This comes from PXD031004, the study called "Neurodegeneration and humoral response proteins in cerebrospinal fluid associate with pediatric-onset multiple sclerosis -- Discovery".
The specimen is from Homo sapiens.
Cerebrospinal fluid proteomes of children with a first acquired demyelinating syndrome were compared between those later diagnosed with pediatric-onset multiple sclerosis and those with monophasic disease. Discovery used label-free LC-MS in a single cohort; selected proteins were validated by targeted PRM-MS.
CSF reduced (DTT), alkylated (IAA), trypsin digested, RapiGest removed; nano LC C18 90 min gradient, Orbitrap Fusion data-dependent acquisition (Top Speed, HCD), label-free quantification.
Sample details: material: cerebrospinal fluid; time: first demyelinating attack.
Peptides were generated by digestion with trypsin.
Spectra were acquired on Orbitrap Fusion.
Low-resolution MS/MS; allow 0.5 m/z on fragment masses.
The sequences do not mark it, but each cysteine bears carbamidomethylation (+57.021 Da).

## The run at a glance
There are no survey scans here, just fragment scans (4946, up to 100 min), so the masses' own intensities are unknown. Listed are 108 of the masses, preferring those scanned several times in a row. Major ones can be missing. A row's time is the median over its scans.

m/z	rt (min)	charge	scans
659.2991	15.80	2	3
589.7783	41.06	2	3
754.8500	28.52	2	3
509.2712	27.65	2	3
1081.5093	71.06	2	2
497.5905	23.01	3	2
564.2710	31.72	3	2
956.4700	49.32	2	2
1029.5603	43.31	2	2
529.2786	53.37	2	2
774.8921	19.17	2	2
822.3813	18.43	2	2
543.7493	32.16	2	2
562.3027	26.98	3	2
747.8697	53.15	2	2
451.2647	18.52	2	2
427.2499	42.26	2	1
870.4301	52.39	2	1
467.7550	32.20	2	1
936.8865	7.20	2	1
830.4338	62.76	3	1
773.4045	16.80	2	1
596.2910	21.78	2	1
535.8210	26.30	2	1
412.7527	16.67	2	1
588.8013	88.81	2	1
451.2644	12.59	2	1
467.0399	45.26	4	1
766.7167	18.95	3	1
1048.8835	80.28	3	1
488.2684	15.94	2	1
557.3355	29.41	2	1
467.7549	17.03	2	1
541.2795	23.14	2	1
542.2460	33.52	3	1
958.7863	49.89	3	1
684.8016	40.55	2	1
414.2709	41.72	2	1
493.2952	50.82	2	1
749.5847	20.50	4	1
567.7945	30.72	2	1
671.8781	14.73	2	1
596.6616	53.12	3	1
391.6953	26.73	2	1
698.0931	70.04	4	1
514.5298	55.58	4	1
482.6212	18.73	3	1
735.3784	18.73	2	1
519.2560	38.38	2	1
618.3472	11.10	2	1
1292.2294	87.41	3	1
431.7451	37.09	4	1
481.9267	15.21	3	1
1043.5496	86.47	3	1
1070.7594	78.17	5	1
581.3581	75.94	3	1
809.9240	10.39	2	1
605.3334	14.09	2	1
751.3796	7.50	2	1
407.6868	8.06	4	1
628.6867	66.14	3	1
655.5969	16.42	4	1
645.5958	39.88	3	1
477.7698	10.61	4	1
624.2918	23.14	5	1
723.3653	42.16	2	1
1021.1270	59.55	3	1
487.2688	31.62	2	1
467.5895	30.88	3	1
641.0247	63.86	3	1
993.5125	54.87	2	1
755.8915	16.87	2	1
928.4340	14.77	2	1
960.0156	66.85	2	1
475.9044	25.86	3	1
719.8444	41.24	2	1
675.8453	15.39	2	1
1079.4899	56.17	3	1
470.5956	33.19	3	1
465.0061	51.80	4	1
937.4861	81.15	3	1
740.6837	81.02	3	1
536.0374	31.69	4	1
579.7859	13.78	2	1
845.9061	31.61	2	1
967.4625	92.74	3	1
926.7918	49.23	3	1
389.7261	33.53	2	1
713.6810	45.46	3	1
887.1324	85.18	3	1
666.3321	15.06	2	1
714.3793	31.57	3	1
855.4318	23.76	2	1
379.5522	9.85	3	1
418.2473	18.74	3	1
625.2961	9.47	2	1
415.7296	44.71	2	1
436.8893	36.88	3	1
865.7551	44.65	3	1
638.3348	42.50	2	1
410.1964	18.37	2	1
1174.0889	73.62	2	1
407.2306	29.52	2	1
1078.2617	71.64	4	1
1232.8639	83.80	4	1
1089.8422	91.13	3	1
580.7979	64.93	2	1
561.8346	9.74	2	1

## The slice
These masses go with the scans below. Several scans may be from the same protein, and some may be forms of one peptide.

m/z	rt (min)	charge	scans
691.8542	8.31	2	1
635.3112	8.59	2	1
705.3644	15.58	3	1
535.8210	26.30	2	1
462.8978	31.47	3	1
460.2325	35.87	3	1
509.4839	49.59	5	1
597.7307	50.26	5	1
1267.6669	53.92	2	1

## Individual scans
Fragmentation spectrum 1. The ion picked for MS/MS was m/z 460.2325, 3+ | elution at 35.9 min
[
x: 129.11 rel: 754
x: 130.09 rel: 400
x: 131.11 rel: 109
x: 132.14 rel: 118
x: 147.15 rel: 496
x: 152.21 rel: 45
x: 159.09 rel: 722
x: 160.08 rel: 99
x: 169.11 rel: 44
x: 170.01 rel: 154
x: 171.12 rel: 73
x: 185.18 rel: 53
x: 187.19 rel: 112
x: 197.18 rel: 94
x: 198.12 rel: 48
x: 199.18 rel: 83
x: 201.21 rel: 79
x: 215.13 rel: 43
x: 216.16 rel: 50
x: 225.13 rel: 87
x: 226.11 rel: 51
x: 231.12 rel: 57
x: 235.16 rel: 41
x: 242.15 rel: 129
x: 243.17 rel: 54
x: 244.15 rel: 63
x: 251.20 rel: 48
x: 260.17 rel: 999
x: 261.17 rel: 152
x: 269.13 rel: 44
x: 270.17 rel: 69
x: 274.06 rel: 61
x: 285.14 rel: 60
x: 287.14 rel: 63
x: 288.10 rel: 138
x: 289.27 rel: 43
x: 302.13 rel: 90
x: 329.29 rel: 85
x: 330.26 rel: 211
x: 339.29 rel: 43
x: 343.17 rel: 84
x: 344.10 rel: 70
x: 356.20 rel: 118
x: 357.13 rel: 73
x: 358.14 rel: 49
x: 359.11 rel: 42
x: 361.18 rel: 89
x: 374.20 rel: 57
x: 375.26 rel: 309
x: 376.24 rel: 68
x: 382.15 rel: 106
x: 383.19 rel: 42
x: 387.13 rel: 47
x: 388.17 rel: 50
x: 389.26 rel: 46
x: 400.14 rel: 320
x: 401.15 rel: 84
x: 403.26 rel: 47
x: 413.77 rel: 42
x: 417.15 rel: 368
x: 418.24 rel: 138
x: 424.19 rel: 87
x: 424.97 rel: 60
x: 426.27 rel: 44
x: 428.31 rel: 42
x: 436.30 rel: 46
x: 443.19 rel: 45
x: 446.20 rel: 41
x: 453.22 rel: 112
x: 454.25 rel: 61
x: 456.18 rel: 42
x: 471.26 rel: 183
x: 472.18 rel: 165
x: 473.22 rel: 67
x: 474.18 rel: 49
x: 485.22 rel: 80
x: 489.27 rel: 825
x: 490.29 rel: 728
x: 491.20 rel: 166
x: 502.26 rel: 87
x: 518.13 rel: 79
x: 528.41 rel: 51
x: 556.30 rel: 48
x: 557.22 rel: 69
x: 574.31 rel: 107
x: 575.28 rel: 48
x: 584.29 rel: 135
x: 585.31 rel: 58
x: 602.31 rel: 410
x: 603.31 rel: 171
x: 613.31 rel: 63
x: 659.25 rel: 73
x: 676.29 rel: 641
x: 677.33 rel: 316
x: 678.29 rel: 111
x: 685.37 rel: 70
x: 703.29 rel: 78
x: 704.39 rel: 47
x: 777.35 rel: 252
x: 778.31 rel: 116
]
Proposed peptide: unidentified

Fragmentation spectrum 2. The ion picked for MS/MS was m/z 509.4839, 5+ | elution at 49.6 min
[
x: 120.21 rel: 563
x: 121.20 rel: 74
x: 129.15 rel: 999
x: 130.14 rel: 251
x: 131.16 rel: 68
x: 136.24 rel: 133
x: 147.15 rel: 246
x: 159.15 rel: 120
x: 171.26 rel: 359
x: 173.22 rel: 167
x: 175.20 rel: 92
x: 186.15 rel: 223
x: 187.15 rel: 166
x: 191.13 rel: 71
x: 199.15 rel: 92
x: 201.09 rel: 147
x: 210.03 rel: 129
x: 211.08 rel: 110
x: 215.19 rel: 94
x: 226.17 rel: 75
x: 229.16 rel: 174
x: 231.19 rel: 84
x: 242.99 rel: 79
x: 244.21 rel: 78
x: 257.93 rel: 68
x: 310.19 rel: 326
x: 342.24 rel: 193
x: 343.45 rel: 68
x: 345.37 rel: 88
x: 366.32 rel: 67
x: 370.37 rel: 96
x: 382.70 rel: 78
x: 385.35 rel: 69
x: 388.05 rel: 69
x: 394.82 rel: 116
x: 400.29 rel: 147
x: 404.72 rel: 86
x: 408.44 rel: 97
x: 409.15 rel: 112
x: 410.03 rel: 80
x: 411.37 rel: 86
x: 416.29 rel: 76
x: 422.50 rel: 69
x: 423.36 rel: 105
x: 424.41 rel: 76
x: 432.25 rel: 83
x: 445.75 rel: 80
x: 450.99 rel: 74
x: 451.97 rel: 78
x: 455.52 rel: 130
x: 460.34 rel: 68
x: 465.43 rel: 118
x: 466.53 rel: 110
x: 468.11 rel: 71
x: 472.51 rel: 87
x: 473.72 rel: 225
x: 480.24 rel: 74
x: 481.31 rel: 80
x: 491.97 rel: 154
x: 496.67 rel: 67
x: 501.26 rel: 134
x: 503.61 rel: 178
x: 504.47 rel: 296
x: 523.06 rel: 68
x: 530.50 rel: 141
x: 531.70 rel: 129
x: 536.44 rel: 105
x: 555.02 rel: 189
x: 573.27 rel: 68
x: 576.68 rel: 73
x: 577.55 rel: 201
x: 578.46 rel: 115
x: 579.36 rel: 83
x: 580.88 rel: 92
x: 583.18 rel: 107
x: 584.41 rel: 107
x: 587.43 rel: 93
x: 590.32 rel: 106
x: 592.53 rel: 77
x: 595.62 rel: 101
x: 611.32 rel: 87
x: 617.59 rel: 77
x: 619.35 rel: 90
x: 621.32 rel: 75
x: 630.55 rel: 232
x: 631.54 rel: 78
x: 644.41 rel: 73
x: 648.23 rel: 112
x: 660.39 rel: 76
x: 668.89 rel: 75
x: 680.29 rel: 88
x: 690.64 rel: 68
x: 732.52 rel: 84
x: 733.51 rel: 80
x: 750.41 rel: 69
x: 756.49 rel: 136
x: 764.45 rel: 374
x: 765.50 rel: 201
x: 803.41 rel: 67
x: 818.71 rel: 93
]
Proposed peptide: unknown

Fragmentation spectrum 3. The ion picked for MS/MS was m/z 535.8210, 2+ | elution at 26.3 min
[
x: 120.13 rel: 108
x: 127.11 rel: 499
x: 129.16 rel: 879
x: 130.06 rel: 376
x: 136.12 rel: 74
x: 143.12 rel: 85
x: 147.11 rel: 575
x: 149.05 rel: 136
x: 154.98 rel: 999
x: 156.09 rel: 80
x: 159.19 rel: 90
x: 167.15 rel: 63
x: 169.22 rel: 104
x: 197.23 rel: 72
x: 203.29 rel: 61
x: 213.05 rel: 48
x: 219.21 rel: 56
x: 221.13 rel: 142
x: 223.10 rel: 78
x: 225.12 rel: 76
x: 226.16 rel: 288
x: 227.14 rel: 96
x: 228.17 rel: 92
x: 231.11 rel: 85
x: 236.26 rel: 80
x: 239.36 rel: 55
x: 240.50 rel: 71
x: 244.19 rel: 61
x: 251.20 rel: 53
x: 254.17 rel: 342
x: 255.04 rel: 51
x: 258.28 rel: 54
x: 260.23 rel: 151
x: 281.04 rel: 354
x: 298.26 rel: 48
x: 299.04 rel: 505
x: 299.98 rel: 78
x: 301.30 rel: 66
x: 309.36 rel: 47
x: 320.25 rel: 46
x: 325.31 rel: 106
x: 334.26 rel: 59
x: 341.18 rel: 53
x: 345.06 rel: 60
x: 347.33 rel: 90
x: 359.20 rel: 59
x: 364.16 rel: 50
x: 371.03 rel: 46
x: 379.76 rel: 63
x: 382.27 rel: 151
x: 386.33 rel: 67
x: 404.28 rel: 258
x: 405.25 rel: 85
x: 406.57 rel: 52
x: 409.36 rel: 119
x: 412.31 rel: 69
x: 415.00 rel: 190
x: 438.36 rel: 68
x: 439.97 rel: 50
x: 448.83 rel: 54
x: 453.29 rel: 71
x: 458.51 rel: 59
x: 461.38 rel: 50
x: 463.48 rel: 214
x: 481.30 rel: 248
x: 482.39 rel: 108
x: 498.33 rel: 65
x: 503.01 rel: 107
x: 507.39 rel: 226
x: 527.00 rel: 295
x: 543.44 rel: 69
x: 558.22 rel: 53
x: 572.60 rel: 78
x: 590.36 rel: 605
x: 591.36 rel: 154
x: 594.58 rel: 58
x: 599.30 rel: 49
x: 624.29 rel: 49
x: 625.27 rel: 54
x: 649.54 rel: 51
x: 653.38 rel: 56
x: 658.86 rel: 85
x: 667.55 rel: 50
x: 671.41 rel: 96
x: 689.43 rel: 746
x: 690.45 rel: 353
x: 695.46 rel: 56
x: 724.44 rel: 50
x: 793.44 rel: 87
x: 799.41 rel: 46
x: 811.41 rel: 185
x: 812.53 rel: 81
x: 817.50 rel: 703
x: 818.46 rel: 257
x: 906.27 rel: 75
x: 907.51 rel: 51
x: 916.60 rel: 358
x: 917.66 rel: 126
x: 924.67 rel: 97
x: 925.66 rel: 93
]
Proposed peptide: GPVKVWGSIK (prob. 0.99)
Source protein: Superoxide dismutase [Cu-Zn] (SOD1, P00441)
Explained peaks:
y1 147.11
y2 260.23
y3 347.33
y4 404.28
y5 590.36
y6 689.43
y7 817.50
y7²⁺ 409.36
y8 916.60
y9²⁺ 507.39
b2 154.98
b3 254.17
b4 382.27
b5 481.30
b6 667.55
b7 724.44
b8 811.41
b9 924.67
y1-H2O 129.16
y4-H2O 386.33
y6-H2O 671.41
y7-H2O 799.41
b4-H2O 364.16
b8-H2O 793.44
a2 127.11
a3 226.16
parent-H2O²⁺ 527.00
imm. W 159.19
y4 M+1 405.25
b5 M+1 482.39
y5 M+1 591.36
y6 M+1 690.45
b8 M+1 812.53
y7 M+1 818.46
y8 M+1 917.66

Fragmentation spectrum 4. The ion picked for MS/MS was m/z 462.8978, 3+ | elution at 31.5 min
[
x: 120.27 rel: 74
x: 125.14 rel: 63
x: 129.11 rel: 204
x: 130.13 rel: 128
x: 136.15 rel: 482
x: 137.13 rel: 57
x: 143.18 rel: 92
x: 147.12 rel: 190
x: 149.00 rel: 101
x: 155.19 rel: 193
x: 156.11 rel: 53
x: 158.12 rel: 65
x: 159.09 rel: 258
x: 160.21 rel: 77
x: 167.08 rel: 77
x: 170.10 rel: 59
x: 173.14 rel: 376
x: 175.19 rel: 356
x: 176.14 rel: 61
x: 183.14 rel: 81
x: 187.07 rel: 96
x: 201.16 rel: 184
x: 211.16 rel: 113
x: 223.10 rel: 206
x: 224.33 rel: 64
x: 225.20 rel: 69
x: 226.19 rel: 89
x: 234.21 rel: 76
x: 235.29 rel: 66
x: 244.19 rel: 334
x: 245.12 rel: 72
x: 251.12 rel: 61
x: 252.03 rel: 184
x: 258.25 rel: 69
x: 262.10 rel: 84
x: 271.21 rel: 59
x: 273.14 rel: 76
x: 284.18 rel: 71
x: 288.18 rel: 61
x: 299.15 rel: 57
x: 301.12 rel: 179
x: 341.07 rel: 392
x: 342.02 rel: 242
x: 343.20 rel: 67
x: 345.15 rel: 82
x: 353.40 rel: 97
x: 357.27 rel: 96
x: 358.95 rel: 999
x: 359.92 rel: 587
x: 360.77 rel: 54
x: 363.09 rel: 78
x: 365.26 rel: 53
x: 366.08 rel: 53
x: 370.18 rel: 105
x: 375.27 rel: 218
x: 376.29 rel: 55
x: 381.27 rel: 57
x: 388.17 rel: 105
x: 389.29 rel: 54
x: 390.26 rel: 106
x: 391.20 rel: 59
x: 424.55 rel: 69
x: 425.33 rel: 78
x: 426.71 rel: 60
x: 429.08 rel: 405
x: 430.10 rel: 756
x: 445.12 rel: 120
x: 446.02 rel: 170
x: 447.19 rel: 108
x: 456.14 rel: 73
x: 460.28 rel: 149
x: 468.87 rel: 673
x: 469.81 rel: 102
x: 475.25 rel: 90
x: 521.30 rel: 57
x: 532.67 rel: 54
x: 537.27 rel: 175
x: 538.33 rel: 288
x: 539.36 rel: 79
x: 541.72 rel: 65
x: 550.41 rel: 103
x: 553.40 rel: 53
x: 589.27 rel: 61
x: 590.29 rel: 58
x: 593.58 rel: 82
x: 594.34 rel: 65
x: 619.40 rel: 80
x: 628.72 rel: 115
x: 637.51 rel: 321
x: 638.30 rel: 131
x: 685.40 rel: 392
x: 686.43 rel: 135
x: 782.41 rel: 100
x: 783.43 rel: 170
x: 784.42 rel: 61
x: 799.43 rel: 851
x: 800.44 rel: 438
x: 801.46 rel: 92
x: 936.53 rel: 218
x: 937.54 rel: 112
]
Proposed peptide: LSSYHNFYSIR (prob. 0.99)
Source protein: Reelin (RELN, P78509)
Explained peaks:
y1 175.19
y3 375.27
y4 538.33
y5 685.40
y6 799.43
y7 936.53
y7²⁺ 468.87
y10²⁺ 637.51
b2 201.16
y1-NH3 158.12
y3-H2O 357.27
y4-NH3 521.30
y6-NH3 782.41
b2-H2O 183.14
a2 173.14
y8²⁺ or b9²⁺ 550.41
imm. Y 136.15
y3 M+1 376.29
y4 M+1 539.36
y5 M+1 686.43
y6 M+1 800.44
y7 M+1 937.54

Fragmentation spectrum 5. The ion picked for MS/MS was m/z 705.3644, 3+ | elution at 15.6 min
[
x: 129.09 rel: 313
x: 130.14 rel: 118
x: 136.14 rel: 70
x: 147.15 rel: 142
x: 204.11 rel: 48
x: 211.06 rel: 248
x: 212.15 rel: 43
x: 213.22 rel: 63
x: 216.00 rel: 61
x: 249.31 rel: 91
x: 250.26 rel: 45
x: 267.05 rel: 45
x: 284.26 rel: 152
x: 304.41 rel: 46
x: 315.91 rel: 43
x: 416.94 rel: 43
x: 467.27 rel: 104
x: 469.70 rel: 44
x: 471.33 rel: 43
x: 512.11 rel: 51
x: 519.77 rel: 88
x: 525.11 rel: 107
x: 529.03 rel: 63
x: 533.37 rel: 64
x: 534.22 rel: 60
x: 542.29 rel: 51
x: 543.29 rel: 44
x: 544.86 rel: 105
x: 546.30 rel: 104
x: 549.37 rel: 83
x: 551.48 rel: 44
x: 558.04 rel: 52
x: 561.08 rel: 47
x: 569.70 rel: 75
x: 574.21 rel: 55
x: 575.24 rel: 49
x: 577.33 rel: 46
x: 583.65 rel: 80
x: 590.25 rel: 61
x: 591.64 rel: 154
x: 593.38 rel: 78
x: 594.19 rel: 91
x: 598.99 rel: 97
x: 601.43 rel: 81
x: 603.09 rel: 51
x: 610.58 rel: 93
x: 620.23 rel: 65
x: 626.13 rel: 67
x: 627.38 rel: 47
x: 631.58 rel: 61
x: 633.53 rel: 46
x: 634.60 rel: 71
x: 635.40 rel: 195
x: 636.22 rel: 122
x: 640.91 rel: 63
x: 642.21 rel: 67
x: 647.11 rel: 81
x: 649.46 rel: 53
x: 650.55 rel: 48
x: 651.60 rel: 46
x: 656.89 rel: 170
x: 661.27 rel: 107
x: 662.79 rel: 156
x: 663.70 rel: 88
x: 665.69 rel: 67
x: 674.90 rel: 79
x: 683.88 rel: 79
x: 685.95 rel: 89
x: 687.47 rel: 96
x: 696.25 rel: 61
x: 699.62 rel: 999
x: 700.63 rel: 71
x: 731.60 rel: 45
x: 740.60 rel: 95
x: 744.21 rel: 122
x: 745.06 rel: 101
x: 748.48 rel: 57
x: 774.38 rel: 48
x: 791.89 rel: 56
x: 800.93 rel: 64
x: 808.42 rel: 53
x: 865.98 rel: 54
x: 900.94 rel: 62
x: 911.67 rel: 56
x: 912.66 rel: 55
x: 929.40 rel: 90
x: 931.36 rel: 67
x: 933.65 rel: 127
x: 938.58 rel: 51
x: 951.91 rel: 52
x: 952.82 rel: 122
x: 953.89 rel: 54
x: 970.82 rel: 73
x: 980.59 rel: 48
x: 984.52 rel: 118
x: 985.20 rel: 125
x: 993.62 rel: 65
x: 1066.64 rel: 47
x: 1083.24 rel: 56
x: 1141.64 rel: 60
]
Proposed peptide: VLYRPDGQHDGKLYSTHK (prob. 0.99)
Source protein: Contactin-1 (CNTN1, Q12860)
Explained peaks:
y1 147.15
y2 284.26
y5 635.40
y6 748.48
y8 933.65
y8²⁺ 467.27
y10²⁺ 593.38
y12²⁺ 685.95
b2 213.22
b9 1066.64
b10²⁺ 591.64
b12²⁺ 683.88
b13²⁺ 740.60
b17²⁺ 984.52
y1-H2O 129.09
a5 601.43
y9²⁺ or b9-H2O²⁺ 525.11
parent-H2O³⁺ 699.62
imm. Y 136.14

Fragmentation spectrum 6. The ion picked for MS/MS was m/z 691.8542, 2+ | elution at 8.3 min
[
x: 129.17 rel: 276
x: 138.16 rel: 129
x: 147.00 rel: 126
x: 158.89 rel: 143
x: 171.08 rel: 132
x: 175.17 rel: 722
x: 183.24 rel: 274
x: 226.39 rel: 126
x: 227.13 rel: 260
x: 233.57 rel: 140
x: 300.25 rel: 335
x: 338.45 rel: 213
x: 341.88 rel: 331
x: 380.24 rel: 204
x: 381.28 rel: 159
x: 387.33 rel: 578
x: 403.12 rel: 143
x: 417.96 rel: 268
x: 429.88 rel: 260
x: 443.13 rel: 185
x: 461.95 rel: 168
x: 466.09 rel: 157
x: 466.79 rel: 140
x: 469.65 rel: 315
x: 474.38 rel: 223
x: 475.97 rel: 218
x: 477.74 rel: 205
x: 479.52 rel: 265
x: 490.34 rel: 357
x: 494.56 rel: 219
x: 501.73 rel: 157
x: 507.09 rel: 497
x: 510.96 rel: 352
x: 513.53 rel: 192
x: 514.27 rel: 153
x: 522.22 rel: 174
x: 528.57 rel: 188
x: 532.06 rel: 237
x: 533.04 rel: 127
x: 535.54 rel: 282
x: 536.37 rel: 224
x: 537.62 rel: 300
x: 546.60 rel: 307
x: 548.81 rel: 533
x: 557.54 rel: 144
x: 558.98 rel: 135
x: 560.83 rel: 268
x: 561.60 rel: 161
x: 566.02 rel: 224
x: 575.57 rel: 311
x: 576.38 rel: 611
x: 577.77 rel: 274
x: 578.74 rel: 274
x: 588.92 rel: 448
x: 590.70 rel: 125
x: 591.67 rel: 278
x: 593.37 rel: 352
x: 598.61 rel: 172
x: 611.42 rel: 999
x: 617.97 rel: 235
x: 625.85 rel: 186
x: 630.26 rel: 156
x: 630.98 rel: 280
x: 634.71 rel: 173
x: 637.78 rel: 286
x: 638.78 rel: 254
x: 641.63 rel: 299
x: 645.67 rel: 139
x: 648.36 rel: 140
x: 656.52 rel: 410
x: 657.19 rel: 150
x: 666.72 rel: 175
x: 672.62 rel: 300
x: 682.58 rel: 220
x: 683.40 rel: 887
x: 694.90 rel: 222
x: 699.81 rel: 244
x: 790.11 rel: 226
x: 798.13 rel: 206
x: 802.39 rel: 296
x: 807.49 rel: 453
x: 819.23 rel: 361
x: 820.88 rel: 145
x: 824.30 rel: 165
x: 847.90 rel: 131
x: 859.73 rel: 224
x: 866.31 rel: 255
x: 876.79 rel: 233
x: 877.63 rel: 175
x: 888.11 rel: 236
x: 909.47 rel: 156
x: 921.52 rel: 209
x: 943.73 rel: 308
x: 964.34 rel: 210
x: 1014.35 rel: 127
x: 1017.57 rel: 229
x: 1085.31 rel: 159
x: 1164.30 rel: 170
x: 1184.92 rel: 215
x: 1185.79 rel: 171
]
Proposed peptide: unassigned

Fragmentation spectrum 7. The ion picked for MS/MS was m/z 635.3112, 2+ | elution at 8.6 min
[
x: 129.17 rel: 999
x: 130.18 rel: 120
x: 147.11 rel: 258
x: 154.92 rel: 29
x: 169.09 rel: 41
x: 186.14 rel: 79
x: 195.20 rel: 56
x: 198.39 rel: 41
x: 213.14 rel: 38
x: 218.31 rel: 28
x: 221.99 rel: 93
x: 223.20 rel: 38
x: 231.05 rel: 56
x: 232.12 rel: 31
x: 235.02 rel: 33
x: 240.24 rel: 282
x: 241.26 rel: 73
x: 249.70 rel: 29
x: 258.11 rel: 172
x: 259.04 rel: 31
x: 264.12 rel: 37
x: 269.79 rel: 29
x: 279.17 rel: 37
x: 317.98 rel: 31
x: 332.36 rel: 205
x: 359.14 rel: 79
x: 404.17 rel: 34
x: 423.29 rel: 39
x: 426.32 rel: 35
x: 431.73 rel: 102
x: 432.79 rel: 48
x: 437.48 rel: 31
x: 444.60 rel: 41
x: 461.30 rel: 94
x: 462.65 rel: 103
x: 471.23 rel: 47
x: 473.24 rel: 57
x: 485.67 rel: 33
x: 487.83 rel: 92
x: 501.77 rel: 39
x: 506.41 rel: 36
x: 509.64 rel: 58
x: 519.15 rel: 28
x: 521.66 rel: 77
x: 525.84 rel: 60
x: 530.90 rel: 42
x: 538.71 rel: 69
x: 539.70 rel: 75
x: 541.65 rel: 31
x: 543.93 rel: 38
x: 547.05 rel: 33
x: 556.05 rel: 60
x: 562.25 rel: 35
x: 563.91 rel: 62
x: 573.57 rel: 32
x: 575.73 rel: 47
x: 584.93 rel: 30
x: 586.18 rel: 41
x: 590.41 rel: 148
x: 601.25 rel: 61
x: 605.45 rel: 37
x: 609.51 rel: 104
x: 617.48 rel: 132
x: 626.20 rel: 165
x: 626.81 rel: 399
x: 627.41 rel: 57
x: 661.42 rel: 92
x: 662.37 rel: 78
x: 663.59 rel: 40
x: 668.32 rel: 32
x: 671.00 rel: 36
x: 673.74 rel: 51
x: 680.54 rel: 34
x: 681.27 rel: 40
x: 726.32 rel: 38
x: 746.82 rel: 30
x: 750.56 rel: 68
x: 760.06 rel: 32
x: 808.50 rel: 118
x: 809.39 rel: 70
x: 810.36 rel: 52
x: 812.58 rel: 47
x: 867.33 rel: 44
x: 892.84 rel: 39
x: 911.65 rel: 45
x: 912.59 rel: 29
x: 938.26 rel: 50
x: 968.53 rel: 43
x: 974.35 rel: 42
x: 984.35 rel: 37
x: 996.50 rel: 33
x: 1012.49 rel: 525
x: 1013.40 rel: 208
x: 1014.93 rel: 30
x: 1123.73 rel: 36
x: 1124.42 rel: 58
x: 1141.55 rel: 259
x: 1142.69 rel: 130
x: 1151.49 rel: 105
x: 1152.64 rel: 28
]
Proposed peptide: QETELNGGFFK (prob. 0.90)
Source protein: Protein crumbs homolog 1 (CRB1, P82279)
Explained peaks:
y1 147.11
y9 1012.49
y10 1141.55
b2 258.11
b3 359.14
b5 601.25
y1-H2O 129.17
b2-H2O 240.24
b4-NH3 471.23
parent-H2O²⁺ 626.20
y9 M+1 1013.40
y10 M+1 1142.69

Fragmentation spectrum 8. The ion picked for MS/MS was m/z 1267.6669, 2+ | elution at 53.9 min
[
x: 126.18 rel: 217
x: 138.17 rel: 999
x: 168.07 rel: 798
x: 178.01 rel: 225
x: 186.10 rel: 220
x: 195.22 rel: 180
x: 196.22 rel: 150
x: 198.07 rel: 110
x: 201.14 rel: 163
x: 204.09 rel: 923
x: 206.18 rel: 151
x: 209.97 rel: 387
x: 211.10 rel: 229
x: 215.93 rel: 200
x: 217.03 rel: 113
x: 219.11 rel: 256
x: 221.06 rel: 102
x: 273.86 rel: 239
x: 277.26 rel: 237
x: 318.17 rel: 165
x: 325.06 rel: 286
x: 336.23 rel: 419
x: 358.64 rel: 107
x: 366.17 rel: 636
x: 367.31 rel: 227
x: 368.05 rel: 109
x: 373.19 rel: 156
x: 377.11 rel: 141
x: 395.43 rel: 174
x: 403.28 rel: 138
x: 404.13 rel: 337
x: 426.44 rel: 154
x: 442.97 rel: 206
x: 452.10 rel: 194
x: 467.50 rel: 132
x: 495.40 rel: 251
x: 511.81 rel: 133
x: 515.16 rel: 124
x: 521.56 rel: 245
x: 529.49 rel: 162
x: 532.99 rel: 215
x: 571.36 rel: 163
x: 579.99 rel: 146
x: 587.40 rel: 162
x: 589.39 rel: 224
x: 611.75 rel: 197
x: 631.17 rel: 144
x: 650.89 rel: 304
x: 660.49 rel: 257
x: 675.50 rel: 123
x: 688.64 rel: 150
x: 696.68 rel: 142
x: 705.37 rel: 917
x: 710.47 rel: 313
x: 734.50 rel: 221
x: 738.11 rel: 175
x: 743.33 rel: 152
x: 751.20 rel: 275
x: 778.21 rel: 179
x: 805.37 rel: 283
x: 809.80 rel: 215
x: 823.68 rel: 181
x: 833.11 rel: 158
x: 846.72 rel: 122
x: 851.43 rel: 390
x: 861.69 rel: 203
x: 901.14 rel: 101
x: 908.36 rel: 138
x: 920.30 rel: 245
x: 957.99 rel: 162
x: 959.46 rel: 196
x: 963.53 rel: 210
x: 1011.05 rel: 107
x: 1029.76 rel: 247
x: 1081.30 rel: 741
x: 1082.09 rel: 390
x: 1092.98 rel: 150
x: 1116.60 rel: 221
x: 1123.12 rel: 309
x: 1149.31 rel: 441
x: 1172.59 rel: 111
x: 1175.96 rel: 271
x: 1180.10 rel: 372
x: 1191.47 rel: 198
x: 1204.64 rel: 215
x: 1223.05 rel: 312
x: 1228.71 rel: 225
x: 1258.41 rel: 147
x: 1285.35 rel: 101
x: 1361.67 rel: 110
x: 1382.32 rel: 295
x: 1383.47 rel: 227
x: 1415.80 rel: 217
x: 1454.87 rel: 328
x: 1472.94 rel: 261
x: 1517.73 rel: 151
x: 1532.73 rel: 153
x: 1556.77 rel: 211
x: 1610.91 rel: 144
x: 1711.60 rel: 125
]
Proposed peptide: SFTLASSETGVGAPISGPGIPGRFTK (prob. 0.90)
Source protein: Chitinase-3-like protein 1 (CHI3L1, P36222)
Explained peaks:
y3 395.43
y6 705.37
y10 1029.76
y11 1116.60
y15 1454.87
y17 1610.91
b3 336.23
b3-H2O 318.17
b6-H2O 589.39
b8-H2O 805.37
b10-H2O 963.53

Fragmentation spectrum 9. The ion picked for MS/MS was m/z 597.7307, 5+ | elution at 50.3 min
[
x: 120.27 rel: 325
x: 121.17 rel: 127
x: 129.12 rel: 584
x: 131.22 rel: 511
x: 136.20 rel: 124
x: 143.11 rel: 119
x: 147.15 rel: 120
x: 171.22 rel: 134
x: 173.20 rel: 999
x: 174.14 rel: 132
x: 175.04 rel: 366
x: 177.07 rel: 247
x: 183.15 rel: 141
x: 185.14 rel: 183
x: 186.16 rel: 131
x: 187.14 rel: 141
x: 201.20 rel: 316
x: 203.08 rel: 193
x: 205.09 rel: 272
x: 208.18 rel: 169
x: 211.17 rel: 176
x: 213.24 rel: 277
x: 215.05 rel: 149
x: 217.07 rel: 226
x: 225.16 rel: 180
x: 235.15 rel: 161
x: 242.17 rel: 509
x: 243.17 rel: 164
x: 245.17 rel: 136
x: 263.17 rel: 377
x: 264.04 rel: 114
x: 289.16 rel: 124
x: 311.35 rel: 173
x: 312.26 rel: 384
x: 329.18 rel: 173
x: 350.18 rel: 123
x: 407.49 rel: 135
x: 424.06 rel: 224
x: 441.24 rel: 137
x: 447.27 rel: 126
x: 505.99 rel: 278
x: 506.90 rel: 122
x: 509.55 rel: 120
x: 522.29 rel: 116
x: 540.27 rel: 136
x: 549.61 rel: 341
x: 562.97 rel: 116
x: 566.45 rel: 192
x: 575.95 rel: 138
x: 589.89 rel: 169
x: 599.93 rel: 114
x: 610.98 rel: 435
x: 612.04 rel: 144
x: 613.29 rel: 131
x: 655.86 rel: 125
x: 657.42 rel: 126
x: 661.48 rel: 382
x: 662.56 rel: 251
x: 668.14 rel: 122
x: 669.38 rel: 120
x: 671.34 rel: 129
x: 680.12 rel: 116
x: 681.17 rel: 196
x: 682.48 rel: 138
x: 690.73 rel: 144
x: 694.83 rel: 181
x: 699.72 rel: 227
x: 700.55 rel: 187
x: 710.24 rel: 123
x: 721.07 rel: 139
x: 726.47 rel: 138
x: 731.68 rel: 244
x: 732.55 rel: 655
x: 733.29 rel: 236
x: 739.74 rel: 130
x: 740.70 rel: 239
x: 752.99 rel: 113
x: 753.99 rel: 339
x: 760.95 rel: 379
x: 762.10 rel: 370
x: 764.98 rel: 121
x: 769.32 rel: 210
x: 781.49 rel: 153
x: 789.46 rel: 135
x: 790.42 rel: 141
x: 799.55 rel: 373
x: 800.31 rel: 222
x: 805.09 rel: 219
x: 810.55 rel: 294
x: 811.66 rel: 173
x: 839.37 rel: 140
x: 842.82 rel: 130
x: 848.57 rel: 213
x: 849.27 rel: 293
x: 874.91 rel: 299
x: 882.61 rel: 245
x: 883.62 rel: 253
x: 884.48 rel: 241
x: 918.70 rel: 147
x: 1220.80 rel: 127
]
Proposed peptide: LQSLFDSPDFSKITGKPIKLTQVEHR (prob. 0.99)
Source protein: Pigment epithelium-derived factor (SERPINF1, P36955)
Explained peaks:
y1 175.04
y2 312.26
y3 441.24
y4 540.27
y6 769.32
y7 882.61
y8²⁺ 505.99
y10 1220.80
y10²⁺ 610.98
y13²⁺ 753.99
y17³⁺ 661.48
y19³⁺ 732.55
y21³⁺ 799.55
b2 242.17
b3 329.18
b14²⁺ 790.42
y4-H2O 522.29
b2-NH3 225.16
b13²⁺ or b20³⁺ 739.74
imm. F 120.27

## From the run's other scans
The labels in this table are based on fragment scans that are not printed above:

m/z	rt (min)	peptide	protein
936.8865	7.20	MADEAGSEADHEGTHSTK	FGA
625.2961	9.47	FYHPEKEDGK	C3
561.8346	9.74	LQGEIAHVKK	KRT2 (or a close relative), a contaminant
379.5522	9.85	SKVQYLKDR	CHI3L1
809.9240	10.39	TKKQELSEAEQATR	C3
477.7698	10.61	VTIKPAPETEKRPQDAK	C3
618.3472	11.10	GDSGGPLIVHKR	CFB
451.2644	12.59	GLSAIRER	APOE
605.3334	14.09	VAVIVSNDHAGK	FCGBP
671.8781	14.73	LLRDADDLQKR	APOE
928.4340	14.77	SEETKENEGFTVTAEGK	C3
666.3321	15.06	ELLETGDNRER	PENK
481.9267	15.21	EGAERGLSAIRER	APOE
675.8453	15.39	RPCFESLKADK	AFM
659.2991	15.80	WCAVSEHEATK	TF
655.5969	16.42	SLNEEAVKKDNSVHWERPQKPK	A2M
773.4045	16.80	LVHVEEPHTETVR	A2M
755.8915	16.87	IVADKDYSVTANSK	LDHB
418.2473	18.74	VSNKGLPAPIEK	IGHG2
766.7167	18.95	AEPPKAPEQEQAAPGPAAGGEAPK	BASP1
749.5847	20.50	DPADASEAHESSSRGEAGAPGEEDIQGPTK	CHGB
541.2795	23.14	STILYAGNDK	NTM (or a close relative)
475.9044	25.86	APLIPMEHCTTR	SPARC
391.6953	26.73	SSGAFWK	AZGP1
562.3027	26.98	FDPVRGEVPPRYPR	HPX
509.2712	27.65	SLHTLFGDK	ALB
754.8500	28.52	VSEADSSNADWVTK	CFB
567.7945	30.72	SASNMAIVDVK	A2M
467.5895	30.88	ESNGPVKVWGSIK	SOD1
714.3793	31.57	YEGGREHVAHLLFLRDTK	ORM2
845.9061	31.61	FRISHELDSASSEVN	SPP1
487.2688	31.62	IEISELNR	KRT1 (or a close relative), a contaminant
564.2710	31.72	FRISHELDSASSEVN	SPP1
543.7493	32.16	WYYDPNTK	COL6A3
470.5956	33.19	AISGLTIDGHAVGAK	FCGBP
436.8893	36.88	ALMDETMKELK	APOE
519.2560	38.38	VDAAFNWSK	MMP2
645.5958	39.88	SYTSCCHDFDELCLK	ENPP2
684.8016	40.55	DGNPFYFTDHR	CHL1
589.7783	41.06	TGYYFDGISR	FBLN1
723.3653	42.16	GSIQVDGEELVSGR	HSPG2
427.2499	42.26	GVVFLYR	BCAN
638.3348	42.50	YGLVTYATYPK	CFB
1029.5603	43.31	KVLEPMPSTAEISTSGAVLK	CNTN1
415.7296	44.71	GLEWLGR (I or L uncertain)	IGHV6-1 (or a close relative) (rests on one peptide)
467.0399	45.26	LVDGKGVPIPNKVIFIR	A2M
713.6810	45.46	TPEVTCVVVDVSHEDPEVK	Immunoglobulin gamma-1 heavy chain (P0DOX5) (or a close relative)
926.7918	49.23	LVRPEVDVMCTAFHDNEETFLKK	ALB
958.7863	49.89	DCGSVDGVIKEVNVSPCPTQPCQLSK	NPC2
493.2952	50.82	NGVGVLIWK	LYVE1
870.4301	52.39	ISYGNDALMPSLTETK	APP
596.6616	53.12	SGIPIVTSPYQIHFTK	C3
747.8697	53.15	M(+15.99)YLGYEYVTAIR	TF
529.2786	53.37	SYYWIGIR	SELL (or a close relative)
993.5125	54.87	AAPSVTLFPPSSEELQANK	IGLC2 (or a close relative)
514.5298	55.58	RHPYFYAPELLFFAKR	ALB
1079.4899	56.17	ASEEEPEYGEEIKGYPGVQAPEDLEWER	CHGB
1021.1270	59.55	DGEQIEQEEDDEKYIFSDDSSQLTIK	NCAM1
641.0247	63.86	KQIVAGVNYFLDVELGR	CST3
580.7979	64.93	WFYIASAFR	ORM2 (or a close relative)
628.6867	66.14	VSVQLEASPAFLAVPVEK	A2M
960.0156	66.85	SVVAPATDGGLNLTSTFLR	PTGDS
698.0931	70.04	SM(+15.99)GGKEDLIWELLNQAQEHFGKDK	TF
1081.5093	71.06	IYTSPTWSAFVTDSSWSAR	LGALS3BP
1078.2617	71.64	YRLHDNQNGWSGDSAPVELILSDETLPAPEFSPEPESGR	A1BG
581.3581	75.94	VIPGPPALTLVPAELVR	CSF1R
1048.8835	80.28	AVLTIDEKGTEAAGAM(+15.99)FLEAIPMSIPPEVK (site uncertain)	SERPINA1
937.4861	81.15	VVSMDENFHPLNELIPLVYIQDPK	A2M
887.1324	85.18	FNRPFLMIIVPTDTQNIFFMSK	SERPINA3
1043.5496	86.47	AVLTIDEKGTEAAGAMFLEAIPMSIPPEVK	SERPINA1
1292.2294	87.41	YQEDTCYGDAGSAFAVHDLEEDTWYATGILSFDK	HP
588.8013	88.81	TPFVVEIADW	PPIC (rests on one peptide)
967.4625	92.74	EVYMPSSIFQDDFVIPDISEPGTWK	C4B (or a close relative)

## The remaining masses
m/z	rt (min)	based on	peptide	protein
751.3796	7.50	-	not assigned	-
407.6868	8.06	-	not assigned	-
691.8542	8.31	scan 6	not assigned	-
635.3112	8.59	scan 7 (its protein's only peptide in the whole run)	QETELNGGFFK	CRB1 (rests on one peptide)
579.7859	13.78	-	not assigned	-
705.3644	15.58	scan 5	VLYRPDGQHDGKLYSTHK	CNTN1
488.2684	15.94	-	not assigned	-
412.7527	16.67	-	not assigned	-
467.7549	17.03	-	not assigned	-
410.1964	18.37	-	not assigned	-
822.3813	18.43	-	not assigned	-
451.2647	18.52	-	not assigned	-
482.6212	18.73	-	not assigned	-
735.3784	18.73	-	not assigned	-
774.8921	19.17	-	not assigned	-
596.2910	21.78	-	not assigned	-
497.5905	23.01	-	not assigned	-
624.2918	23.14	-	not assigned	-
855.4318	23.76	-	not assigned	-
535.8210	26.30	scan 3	GPVKVWGSIK	SOD1
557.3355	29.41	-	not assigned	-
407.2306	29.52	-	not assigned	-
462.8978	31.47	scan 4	LSSYHNFYSIR	RELN
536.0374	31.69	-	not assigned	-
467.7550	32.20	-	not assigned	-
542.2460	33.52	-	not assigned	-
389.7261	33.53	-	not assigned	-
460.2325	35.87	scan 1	not assigned	-
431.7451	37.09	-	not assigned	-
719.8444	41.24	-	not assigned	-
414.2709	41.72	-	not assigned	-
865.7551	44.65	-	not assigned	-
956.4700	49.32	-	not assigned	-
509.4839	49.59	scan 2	not assigned	-
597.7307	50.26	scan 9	LQSLFDSPDFSKITGKPIKLTQVEHR	SERPINF1
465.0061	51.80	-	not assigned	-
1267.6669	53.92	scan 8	SFTLASSETGVGAPISGPGIPGRFTK	CHI3L1
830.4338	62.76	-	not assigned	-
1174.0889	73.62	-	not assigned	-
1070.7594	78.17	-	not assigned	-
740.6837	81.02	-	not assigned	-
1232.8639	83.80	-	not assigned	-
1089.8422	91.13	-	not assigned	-